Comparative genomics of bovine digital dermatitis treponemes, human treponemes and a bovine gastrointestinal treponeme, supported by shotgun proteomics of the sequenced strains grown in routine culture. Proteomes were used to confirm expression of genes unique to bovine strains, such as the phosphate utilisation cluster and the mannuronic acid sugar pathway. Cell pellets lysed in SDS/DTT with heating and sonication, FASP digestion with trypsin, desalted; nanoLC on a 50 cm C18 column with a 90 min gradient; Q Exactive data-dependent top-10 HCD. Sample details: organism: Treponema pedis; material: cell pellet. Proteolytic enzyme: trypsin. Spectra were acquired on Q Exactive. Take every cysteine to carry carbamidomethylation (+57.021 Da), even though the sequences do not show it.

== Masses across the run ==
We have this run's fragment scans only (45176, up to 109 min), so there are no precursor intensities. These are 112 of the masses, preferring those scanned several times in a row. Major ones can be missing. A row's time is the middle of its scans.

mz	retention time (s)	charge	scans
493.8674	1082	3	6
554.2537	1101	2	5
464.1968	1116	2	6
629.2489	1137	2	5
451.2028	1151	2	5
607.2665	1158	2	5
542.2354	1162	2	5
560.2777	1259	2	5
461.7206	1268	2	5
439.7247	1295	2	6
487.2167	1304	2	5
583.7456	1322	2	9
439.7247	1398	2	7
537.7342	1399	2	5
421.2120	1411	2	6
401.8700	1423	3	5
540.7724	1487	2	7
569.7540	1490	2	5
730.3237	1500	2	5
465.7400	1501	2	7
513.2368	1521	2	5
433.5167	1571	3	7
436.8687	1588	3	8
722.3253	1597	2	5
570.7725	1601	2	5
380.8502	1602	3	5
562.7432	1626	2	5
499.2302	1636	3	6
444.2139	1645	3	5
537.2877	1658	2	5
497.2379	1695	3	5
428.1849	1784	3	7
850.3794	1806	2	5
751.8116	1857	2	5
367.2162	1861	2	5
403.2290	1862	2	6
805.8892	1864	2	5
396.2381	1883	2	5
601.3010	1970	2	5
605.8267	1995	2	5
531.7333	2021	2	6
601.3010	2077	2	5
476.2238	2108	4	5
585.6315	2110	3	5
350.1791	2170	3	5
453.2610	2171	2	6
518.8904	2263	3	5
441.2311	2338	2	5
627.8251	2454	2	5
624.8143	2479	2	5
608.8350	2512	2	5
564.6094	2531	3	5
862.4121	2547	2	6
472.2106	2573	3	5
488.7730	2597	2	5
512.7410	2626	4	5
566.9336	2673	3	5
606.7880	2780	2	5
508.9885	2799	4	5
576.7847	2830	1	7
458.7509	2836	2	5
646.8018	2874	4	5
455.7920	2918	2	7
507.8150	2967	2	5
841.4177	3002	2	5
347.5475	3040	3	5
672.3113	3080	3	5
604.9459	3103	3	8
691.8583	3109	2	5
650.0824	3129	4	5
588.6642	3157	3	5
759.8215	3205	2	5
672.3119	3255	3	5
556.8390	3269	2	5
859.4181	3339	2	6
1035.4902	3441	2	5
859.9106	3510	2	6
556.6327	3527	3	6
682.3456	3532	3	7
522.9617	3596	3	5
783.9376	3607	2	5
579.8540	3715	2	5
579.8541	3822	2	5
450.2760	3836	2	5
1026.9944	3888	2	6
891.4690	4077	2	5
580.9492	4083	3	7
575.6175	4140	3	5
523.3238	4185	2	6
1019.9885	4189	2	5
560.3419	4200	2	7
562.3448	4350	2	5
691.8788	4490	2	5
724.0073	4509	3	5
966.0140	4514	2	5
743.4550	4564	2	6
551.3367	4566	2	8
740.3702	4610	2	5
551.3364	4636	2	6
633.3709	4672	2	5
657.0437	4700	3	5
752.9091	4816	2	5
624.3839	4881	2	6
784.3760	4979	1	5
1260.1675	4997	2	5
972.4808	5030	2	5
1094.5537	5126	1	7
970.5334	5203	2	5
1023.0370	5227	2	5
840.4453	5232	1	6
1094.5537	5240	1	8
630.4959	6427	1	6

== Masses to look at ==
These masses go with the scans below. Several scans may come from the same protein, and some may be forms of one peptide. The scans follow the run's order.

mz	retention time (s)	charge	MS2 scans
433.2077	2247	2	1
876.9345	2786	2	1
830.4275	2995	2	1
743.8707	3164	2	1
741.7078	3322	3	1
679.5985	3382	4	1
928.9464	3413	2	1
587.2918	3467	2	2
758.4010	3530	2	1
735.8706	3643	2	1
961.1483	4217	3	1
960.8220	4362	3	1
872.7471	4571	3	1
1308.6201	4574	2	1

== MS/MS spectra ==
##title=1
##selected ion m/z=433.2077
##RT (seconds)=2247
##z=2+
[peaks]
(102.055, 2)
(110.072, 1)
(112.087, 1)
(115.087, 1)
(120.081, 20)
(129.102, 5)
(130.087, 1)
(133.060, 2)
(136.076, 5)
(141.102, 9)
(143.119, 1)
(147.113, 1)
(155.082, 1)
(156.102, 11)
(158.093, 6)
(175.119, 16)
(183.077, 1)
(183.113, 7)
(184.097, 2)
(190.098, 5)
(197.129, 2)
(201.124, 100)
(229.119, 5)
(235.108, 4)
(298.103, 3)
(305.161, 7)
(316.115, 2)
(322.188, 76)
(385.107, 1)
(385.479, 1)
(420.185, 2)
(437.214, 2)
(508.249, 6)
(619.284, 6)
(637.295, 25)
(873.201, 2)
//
First choice: DIEADFR (prob. 99%)
Ions assigned:
102.055  imm. E
112.087  imm. R-NH3
120.081  imm. F
158.093  y1-NH3
175.119  y1
201.124  a2
229.119  b2
298.103  int EAD-H2O
305.161  y2-NH3
316.115  int EAD
322.188  y2
420.185  y3-NH3
437.214  y3
508.249  y4
619.284  y5-H2O
637.295  y5

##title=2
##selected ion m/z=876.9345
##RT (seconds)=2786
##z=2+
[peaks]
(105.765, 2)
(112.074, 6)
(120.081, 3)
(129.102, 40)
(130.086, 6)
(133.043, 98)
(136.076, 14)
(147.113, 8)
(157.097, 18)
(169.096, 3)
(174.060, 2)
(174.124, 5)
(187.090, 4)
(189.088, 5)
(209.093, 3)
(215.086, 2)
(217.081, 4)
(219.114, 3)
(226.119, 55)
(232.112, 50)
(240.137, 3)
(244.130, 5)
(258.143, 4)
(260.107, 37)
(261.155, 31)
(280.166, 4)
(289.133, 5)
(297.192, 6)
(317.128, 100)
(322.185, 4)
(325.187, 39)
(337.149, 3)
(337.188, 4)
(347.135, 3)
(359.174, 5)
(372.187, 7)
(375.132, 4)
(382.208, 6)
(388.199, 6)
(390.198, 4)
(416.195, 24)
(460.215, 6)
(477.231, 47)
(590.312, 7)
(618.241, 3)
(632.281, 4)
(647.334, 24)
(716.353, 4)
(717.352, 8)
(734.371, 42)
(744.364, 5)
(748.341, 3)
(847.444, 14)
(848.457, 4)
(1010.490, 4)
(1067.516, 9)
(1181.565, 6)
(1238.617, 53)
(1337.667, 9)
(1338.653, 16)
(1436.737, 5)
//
First choice: GVCVVGNGYLSGISENK (prob. 99%)
Ions assigned:
129.102  a2
130.086  y1-NH3
133.043  imm. C(cam)
136.076  imm. Y
147.113  y1
157.097  b2
189.088  int SE-CO
217.081  int SE
232.112  int VC-CO
244.130  y2-NH3
258.143  int LSG
260.107  int VC
261.155  y2
289.133  a3
317.128  b3
359.174  int VCV
372.187  y3-H2O
388.199  a4
390.198  y3
416.195  b4
477.231  y4
590.312  y5
647.334  y6
716.353  y7-H2O
734.371  y7
847.444  y8
1181.565  y11
1337.667  y13
1436.737  y14

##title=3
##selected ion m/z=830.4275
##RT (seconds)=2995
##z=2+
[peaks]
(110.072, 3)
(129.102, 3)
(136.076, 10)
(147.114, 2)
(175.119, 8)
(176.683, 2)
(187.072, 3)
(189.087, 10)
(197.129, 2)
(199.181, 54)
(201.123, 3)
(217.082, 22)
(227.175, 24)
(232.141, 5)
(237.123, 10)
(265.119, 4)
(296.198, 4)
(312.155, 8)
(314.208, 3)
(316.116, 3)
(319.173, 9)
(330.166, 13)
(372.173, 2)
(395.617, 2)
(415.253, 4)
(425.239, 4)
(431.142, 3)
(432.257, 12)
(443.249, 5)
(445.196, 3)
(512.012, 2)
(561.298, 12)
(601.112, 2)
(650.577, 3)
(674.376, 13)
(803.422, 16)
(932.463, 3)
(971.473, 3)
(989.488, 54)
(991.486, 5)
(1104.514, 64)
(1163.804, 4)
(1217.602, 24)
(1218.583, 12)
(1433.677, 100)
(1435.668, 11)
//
First choice: IISEIDGEEIELSGR (prob. 99%)
Ions assigned:
175.119  y1
187.072  int GE
189.087  int SE-CO
199.181  a2
201.123  int IS
217.082  int SE
227.175  b2
232.141  y2
296.198  b3-H2O
312.155  int ISE-H2O
314.208  b3
316.116  int GEE
319.173  y3
330.166  int ISE
372.173  int EEI
415.253  a4
425.239  b4-H2O
431.142  int DGEE
432.257  y4
443.249  b4
445.196  int SEID
561.298  y5
674.376  y6
803.422  y7
932.463  y8
971.473  y9-H2O
989.488  y9
1104.514  y10
1217.602  y11
1433.677  y13

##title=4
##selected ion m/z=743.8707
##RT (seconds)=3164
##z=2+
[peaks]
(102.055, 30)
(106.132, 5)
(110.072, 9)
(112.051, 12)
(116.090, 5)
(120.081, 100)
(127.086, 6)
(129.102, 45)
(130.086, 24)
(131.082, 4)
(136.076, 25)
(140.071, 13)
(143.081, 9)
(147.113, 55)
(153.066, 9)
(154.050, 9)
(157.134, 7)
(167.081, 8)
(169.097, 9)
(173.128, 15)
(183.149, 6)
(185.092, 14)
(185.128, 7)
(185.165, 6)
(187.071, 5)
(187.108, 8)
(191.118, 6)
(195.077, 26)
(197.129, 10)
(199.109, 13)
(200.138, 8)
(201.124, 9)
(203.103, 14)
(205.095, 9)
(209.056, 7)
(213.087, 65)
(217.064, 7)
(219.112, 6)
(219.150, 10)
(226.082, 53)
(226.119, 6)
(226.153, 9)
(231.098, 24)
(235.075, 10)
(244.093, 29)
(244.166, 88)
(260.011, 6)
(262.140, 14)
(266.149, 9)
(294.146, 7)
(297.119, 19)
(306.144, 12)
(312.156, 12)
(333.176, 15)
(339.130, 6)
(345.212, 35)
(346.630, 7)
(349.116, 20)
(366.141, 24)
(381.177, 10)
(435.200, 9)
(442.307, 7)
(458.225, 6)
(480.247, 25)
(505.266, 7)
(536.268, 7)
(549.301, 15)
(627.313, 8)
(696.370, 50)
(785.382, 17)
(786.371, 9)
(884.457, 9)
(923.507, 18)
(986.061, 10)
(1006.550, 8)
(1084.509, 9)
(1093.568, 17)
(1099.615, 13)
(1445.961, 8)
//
First choice: ETVSM[+15.9949]NLFGFTPK (prob. 99%)
Ions assigned:
102.055  a1
120.081  imm. F
129.102  y1-H2O
130.086  y1-NH3
147.113  y1
169.097  int VS-H2O
173.128  int TV-CO
187.108  int VS
199.109  int TP
201.124  int TV
203.103  a2
205.095  int FG
213.087  b2-H2O
217.064  int SM[+15.9949]-H2O
226.153  y2-H2O
231.098  b2
235.075  int SM[+15.9949]
244.166  y2
306.144  int GFT
312.156  b3-H2O
345.212  y3
349.116  int SM[+15.9949]N
549.301  y5
696.370  y6
923.507  y8
1093.568  y10-CH4SO
Probable co-eluting peptide: ENASAEVSAFFADK (2+), giving b2 244.093, y2 262.140, y3 333.176, y4 480.247, y5 627.313, y7 785.382, y8 884.457

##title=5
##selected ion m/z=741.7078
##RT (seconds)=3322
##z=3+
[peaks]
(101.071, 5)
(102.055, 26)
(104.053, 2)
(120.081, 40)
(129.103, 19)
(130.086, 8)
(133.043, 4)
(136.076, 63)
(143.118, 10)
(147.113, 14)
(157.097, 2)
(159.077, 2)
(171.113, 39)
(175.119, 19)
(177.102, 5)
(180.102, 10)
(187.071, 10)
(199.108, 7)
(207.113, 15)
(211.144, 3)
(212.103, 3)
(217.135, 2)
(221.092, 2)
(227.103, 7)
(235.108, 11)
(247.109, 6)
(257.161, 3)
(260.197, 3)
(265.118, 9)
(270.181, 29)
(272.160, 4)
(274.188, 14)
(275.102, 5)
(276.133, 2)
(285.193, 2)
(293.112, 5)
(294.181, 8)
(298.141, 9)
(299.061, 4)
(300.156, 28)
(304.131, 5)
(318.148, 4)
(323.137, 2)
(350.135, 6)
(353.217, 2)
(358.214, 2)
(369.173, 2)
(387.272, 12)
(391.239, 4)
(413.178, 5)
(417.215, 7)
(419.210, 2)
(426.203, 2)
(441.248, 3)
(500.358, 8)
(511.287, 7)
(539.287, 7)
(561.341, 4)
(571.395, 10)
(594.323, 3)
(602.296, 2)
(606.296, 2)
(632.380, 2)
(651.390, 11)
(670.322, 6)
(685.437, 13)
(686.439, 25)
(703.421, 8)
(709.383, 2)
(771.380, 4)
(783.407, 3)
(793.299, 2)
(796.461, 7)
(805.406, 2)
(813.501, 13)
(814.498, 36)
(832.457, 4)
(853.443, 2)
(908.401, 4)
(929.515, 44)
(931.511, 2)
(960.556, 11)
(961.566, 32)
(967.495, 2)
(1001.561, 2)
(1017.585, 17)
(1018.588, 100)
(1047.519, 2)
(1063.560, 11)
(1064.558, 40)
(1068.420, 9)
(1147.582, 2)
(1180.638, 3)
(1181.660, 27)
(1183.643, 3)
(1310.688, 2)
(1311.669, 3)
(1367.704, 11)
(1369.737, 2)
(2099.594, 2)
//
First choice: YAESEKAECLLPEAAGLMIK (prob. 99%)
Ions assigned:
102.055  imm. E
104.053  imm. M
129.103  y1-H2O
130.086  y1-NH3
133.043  imm. C(cam)
136.076  imm. Y
147.113  y1
207.113  a2
235.108  b2
260.197  y2
391.239  y3
561.341  y5
632.380  y6
703.421  y7
832.457  y8
908.401  b8
929.515  y9
1068.420  b9
Probable co-eluting peptide: LGEYGFQNALIVR (2+), giving b2 171.113, y1 175.119, y2 274.188, b3 300.156, y3 387.272, y4 500.358, y5 571.395, y6 685.437, y9 1017.585

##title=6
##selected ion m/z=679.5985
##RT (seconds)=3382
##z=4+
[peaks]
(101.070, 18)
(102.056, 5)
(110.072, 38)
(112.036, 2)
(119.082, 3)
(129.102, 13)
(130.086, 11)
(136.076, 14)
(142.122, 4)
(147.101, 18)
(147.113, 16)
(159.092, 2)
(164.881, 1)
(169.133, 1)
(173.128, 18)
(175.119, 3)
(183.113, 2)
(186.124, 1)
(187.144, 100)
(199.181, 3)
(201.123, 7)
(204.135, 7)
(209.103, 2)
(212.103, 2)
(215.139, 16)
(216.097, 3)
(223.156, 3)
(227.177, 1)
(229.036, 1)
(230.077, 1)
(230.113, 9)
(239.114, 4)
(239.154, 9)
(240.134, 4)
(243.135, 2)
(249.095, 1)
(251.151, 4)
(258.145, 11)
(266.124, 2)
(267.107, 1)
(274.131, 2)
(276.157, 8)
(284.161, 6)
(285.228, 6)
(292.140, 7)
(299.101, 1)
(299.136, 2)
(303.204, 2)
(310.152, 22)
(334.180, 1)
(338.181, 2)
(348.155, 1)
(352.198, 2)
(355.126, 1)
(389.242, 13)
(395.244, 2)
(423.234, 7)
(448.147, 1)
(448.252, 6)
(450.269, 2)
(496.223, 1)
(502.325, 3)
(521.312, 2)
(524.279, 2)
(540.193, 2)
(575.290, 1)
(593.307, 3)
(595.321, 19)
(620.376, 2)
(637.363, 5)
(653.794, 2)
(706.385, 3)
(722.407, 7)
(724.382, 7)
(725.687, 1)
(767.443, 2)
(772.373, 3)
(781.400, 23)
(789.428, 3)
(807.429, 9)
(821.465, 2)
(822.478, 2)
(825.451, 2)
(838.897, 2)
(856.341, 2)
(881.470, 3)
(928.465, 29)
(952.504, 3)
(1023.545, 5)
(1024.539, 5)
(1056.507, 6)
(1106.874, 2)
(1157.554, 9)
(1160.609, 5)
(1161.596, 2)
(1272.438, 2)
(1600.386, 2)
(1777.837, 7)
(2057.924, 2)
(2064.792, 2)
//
First choice: TIATHLSTLTNDSAEHAMVGYILEK (prob. 99%)
Ions assigned:
102.056  imm. E
110.072  imm. H
129.102  y1-H2O
130.086  y1-NH3
136.076  imm. Y
147.113  y1
173.128  int LS-CO
183.113  int LS-H2O
187.144  a2
199.181  int IL-CO
201.123  int LS
209.103  int HA
215.139  b2
216.097  int TN
223.156  int HL-CO
227.177  int IL
230.077  int ND
239.114  int TH
243.135  int LE
249.095  int EH-H2O
251.151  int HL
258.145  y2-H2O
267.107  int EH
276.157  y2
292.140  int ATH-H2O
310.152  int ATH
338.181  int HLS
352.198  int THL
389.242  y3
423.234  int IATH
502.325  y4
524.279  b5
637.363  b6
706.385  b7-H2O
722.407  y6
807.429  b8-H2O
821.465  y7
825.451  b8
838.897  y15²⁺
952.504  y8
1023.545  y9
1160.609  y10
1777.837  y16

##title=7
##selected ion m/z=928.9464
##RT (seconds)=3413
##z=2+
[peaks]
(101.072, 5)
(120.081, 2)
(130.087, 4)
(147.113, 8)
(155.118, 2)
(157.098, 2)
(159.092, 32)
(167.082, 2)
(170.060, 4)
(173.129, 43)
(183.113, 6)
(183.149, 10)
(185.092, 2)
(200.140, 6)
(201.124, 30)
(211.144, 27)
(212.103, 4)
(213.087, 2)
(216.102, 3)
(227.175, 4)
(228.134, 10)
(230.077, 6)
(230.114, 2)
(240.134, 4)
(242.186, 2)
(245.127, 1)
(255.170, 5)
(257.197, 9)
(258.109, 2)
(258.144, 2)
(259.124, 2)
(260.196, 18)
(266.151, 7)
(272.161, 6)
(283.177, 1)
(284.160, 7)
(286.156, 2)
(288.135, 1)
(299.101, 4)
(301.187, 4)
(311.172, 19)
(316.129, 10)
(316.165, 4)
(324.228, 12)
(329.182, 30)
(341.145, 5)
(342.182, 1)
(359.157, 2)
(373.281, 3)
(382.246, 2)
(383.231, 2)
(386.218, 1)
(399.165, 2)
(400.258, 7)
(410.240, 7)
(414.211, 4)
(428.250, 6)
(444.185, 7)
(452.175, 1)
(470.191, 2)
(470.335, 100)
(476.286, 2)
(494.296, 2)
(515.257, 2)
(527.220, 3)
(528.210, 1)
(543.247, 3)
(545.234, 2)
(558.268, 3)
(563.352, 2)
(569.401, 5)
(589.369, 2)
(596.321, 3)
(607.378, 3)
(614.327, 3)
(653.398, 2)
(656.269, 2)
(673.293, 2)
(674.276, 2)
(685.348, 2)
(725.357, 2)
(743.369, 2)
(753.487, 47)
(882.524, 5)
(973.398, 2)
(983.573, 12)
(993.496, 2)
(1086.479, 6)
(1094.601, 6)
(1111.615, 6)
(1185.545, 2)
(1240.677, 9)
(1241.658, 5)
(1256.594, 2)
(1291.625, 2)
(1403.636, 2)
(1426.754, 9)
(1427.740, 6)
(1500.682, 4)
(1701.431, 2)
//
First choice: INEPFAVINADDYYGR (prob. 90%)
Ions assigned:
120.081  imm. F
200.140  a2
228.134  b2
329.182  a3
558.268  y4
656.269  y5-NH3
673.293  y5
973.398  y8
1086.479  y9
1185.545  y10
1256.594  y11
1403.636  y12
1500.682  y13

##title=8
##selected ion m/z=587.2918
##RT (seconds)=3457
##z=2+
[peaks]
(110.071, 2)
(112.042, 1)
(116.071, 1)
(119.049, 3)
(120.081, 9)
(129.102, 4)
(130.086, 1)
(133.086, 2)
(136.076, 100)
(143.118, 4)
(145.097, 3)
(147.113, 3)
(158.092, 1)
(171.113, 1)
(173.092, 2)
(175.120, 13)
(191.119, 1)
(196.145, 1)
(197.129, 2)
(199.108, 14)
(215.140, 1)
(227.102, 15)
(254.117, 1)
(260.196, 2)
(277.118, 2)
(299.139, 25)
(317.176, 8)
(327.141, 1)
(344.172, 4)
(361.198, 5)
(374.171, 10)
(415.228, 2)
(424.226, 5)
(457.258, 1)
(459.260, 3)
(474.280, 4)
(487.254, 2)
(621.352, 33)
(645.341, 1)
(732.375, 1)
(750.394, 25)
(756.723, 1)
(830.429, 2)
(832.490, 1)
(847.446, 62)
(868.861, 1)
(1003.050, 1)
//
First choice: YYPEFLWR (prob. 99%)
Ions assigned:
120.081  imm. F
136.076  imm. Y
158.092  y1-NH3
175.120  y1
199.108  int PE-CO
227.102  int PE
277.118  int EF
299.139  a2
344.172  y2-NH3
361.198  y2
374.171  int PEF
424.226  y6²⁺
457.258  y3-NH3
474.280  y3
487.254  int PEFL
621.352  y4
732.375  y5-H2O
750.394  y5
847.446  y6

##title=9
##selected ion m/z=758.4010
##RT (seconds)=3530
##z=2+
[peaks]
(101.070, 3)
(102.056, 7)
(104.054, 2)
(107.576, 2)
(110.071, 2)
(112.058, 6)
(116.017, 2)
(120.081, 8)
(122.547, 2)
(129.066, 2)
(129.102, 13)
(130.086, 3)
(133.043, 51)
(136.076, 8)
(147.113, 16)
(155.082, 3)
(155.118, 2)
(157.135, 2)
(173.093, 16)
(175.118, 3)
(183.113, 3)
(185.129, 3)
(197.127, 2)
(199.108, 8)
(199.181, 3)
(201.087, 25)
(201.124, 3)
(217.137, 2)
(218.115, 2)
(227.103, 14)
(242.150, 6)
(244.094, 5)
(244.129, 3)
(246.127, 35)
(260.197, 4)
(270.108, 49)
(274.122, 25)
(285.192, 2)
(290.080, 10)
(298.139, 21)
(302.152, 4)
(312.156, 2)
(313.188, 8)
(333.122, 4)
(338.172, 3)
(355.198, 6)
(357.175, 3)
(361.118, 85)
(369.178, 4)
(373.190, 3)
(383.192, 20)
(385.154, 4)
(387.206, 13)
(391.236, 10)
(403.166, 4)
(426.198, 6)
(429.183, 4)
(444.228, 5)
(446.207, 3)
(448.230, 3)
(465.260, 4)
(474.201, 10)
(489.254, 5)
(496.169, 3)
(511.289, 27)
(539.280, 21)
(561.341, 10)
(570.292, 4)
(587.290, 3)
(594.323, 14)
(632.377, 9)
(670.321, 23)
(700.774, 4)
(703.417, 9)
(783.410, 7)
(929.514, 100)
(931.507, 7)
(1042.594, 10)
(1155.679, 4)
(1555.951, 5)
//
Against scan 5, this peptide measures about 707.31 Da lighter. Recurring here: that scan's y1, y2, y3, y5, y6, y7 and y9. Moved by the same mass: scan 5's b8 to 201.087 (b2 here).
First choice: AECLLPEAAGLMIK (prob. 99%)
Ions assigned:
102.056  imm. E
104.054  imm. M
129.102  y1-H2O
130.086  y1-NH3
133.043  imm. C(cam)
147.113  y1
173.093  a2
201.087  b2
242.150  int AGL
260.197  y2
298.139  int PEA
302.152  int GLM
313.188  int AAGL
333.122  a3
361.118  b3
369.178  int PEAA
373.190  int AGLM
385.154  int ECL-H2O
387.206  int CLL
391.236  y3
403.166  int ECL
426.198  int PEAAG
446.207  a4
465.260  y9²⁺
474.201  b4
539.280  int PEAAGL
561.341  y5
587.290  b5
632.377  y6
703.417  y7
929.514  y9
1042.594  y10
1155.679  y11

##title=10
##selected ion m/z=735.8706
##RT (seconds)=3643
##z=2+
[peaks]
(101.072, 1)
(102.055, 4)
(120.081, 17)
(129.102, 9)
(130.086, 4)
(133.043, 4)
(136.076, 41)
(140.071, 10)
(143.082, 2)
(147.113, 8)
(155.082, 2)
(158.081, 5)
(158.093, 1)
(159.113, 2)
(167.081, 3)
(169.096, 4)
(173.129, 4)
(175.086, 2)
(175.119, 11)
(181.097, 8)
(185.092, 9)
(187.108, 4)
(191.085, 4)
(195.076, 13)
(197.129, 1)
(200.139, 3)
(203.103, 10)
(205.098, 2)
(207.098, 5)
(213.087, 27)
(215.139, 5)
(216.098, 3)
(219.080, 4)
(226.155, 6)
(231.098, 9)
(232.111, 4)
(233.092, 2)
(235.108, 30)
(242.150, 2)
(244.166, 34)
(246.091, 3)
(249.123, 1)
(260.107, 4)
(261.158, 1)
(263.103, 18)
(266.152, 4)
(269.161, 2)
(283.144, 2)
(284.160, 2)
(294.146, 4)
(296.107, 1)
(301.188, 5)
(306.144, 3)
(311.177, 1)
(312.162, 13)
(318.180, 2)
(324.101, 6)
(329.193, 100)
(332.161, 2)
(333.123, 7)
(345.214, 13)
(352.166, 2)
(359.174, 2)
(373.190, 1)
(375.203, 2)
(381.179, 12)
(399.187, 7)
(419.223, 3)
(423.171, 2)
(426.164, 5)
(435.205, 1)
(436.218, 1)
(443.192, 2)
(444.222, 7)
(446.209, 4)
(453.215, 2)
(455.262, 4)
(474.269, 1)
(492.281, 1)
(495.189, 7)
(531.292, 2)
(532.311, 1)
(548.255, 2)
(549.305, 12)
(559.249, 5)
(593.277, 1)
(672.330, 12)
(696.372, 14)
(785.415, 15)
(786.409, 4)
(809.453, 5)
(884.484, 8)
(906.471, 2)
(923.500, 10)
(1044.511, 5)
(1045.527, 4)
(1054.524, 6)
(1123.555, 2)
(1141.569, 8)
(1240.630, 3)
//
Relative to scan 4, this peptide measures about 16.00 Da lighter. Shared peaks include that scan's b2, y1, y2, y3, y5, y6 and y8.
First choice: ETVSMNLFGFTPK (prob. 99%)
Ions assigned:
102.055  a1
120.081  imm. F
129.102  y1-H2O
130.086  y1-NH3
147.113  y1
203.103  a2
213.087  b2-H2O
226.155  y2-H2O
231.098  b2
244.166  y2
306.144  int GFT
318.180  int LFG
333.123  int SMN
345.214  y3
352.166  int FGF
359.174  int MNL
375.203  int NLF
399.187  b4-H2O
446.209  int SMNL
453.215  int FGFT
474.269  y4-H2O
492.281  y4
531.292  y5-H2O
549.305  y5
696.372  y6
809.453  y7
906.471  y8-NH3
923.500  y8
1054.524  y9
1123.555  y10-H2O
1141.569  y10
1240.630  y11
Probable co-eluting peptide: DFYCVILDDPGR (2+), giving y1 175.119, b2 263.103, y3 329.193, b3 426.164, y4 444.222, y5 559.249, y6 672.330, y7 785.415, y8 884.484, y9 1044.511

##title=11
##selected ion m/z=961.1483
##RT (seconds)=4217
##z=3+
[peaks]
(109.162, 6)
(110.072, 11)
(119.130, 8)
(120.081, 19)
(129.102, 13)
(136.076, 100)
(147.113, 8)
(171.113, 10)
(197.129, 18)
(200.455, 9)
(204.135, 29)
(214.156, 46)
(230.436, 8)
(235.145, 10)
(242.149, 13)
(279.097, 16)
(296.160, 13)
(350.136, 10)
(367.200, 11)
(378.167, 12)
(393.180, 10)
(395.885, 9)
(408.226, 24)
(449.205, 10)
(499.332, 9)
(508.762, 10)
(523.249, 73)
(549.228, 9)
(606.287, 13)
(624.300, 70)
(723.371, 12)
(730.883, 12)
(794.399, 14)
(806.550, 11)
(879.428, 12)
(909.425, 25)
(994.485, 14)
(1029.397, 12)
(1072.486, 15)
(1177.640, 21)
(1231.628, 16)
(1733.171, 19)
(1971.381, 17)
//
First choice: QIAAVGIHDETLLDYAVYDAVTN[+0.9840]GFGK (prob. 90%)
Ions assigned:
110.072  imm. H
120.081  imm. F
129.102  y1-H2O
136.076  imm. Y
147.113  y1
171.113  int AV
204.135  y2
214.156  a2
242.149  b2
279.097  int DY
296.160  b3-NH3
350.136  int DYA
367.200  b4-NH3
378.167  int VYD
408.226  y4
449.205  int DYAV
508.762  b10-H2O²⁺
523.249  y5
606.287  y6-H2O
624.300  y6
723.371  y7
794.399  y8
909.425  y9
1072.486  y10
1231.628  b12-NH3

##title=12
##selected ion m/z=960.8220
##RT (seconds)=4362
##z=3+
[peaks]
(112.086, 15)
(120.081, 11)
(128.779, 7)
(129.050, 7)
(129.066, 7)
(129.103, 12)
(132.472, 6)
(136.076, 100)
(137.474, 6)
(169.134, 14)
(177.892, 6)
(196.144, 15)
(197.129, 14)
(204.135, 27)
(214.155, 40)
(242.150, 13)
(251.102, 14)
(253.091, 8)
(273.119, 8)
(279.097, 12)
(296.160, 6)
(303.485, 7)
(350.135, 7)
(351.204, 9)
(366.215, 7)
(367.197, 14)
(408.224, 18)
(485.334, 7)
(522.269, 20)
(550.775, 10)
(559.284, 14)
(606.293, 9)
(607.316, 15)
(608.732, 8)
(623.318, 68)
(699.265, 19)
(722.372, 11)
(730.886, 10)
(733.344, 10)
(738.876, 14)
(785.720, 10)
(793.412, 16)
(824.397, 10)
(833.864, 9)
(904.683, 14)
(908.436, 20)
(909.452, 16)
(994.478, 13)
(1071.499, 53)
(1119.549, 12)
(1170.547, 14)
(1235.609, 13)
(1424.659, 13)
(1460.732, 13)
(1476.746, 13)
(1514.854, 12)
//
Relative to scan 11, this peptide measures about 0.98 Da lighter. Recurring here: that scan's b2, y2 and y4. Moved by the same mass: that scan's y5 to 522.269, y6 to 623.318, y8 to 793.412, y9 to 908.436, y10 to 1071.499.
First choice: QIAAVGIHDETLLDYAVYDAVTNGFGK (prob. 90%)
Ions assigned:
120.081  imm. F
129.103  y1-H2O
136.076  imm. Y
204.135  y2
214.155  a2
242.150  b2
251.102  int DY-CO
253.091  int HD
273.119  int TNG
279.097  int DY
296.160  b3-NH3
350.135  int DYA
351.204  y3
366.215  b4-H2O
367.197  b4-NH3
408.224  y4
522.269  y5
559.284  b11-H2O²⁺
606.293  y6-NH3
623.318  y6
722.372  y7
738.876  b14²⁺
793.412  y8
908.436  y9
1071.499  y10
1476.746  b14

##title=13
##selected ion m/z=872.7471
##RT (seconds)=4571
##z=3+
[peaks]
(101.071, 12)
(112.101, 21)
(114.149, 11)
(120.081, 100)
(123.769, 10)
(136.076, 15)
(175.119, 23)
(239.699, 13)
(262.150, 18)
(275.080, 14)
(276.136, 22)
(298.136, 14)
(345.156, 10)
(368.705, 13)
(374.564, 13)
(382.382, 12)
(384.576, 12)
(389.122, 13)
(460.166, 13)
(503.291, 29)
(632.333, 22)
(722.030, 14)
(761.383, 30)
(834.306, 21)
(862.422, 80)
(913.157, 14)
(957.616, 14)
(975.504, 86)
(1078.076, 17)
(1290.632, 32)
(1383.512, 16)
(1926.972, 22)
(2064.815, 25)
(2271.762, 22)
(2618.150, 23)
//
First choice: NCNAEYVFQSLDSLLTEEQLSR (prob. 99%)
Ions assigned:
101.071  imm. Q
120.081  imm. F
136.076  imm. Y
175.119  y1
262.150  y2
275.080  b2
389.122  b3
460.166  b4
503.291  y4
632.333  y5
761.383  y6
834.306  b7-NH3
862.422  y7
975.504  y8
1290.632  y11

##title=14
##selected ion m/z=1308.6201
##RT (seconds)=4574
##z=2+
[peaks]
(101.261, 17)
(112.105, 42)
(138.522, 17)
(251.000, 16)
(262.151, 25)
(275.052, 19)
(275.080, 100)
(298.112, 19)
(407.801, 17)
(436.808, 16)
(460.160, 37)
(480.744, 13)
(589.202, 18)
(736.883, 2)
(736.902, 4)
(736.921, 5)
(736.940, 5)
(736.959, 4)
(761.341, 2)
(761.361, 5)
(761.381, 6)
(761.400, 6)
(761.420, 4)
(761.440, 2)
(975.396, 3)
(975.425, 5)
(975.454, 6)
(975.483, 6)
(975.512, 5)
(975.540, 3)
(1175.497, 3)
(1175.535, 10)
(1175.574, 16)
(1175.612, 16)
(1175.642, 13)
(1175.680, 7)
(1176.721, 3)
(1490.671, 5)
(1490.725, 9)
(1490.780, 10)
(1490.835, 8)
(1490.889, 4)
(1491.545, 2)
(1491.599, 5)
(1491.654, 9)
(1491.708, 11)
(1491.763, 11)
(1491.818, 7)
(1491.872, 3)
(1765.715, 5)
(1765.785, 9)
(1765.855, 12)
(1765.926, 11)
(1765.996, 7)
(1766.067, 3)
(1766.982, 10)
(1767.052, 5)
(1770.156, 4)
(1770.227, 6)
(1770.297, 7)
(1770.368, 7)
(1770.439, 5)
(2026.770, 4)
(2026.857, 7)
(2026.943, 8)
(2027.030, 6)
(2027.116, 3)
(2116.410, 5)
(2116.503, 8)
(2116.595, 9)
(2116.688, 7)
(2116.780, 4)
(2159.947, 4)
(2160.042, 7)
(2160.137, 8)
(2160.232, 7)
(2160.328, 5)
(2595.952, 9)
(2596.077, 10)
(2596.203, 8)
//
Same neutral mass as scan 13, in a different charge state and at about the same time. Shared peaks include scan 13's b2, b4, y2, y6 and y8.
First choice: NCNAEYVFQSLDSLLTEEQLSR (prob. 90%)
Ions assigned:
262.151  y2
275.080  b2
460.160  b4
589.202  b5
736.883  y13-H2O²⁺
761.381  y6
975.512  y8
1175.612  y10
1490.780  y13

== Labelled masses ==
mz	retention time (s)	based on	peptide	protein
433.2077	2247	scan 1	DIEADFR	Nucleotidyl transferase domain-containing protein (S6A852)
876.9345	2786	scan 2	GVCVVGNGYLSGISENK	Nucleotidyl transferase domain-containing protein (S6A852)
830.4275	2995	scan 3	IISEIDGEEIELSGR	Nucleotidyl transferase domain-containing protein (S6A852)
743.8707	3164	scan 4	ETVSM[+15.9949]NLFGFTPK	Nucleotidyl transferase domain-containing protein (S6A852)
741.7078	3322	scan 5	YAESEKAECLLPEAAGLMIK	Nucleotidyl transferase domain-containing protein (S6A852)
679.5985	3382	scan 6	TIATHLSTLTNDSAEHAMVGYILEK	Nucleotidyl transferase domain-containing protein (S6A852)
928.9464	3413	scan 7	INEPFAVINADDYYGR	Nucleotidyl transferase domain-containing protein (S6A852)
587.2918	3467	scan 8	YYPEFLWR	Nucleotidyl transferase domain-containing protein (S6A852)
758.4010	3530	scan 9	AECLLPEAAGLMIK	Nucleotidyl transferase domain-containing protein (S6A852)
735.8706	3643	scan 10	ETVSMNLFGFTPK	Nucleotidyl transferase domain-containing protein (S6A852)
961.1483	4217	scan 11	QIAAVGIHDETLLDYAVYDAVTN[+0.9840]GFGK	Nucleotidyl transferase domain-containing protein (S6A852)
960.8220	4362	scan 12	QIAAVGIHDETLLDYAVYDAVTNGFGK	Nucleotidyl transferase domain-containing protein (S6A852)
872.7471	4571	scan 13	NCNAEYVFQSLDSLLTEEQLSR	Nucleotidyl transferase domain-containing protein (S6A852)
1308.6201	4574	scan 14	NCNAEYVFQSLDSLLTEEQLSR	Nucleotidyl transferase domain-containing protein (S6A852)

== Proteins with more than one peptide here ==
- Scans 1, 2, 3, 4, 5, 6, 7, 8, 9, 10, 11, 12, 13 and 14: 11 peptides of Nucleotidyl transferase domain-containing protein (TPE_0728, S6A852, Treponema pedis). These scans cover residues 21-47, 55-61, 71-92, 113-128, 133-157, 168-184, 197-224, 240-259 and 298-305 of its 305 residues.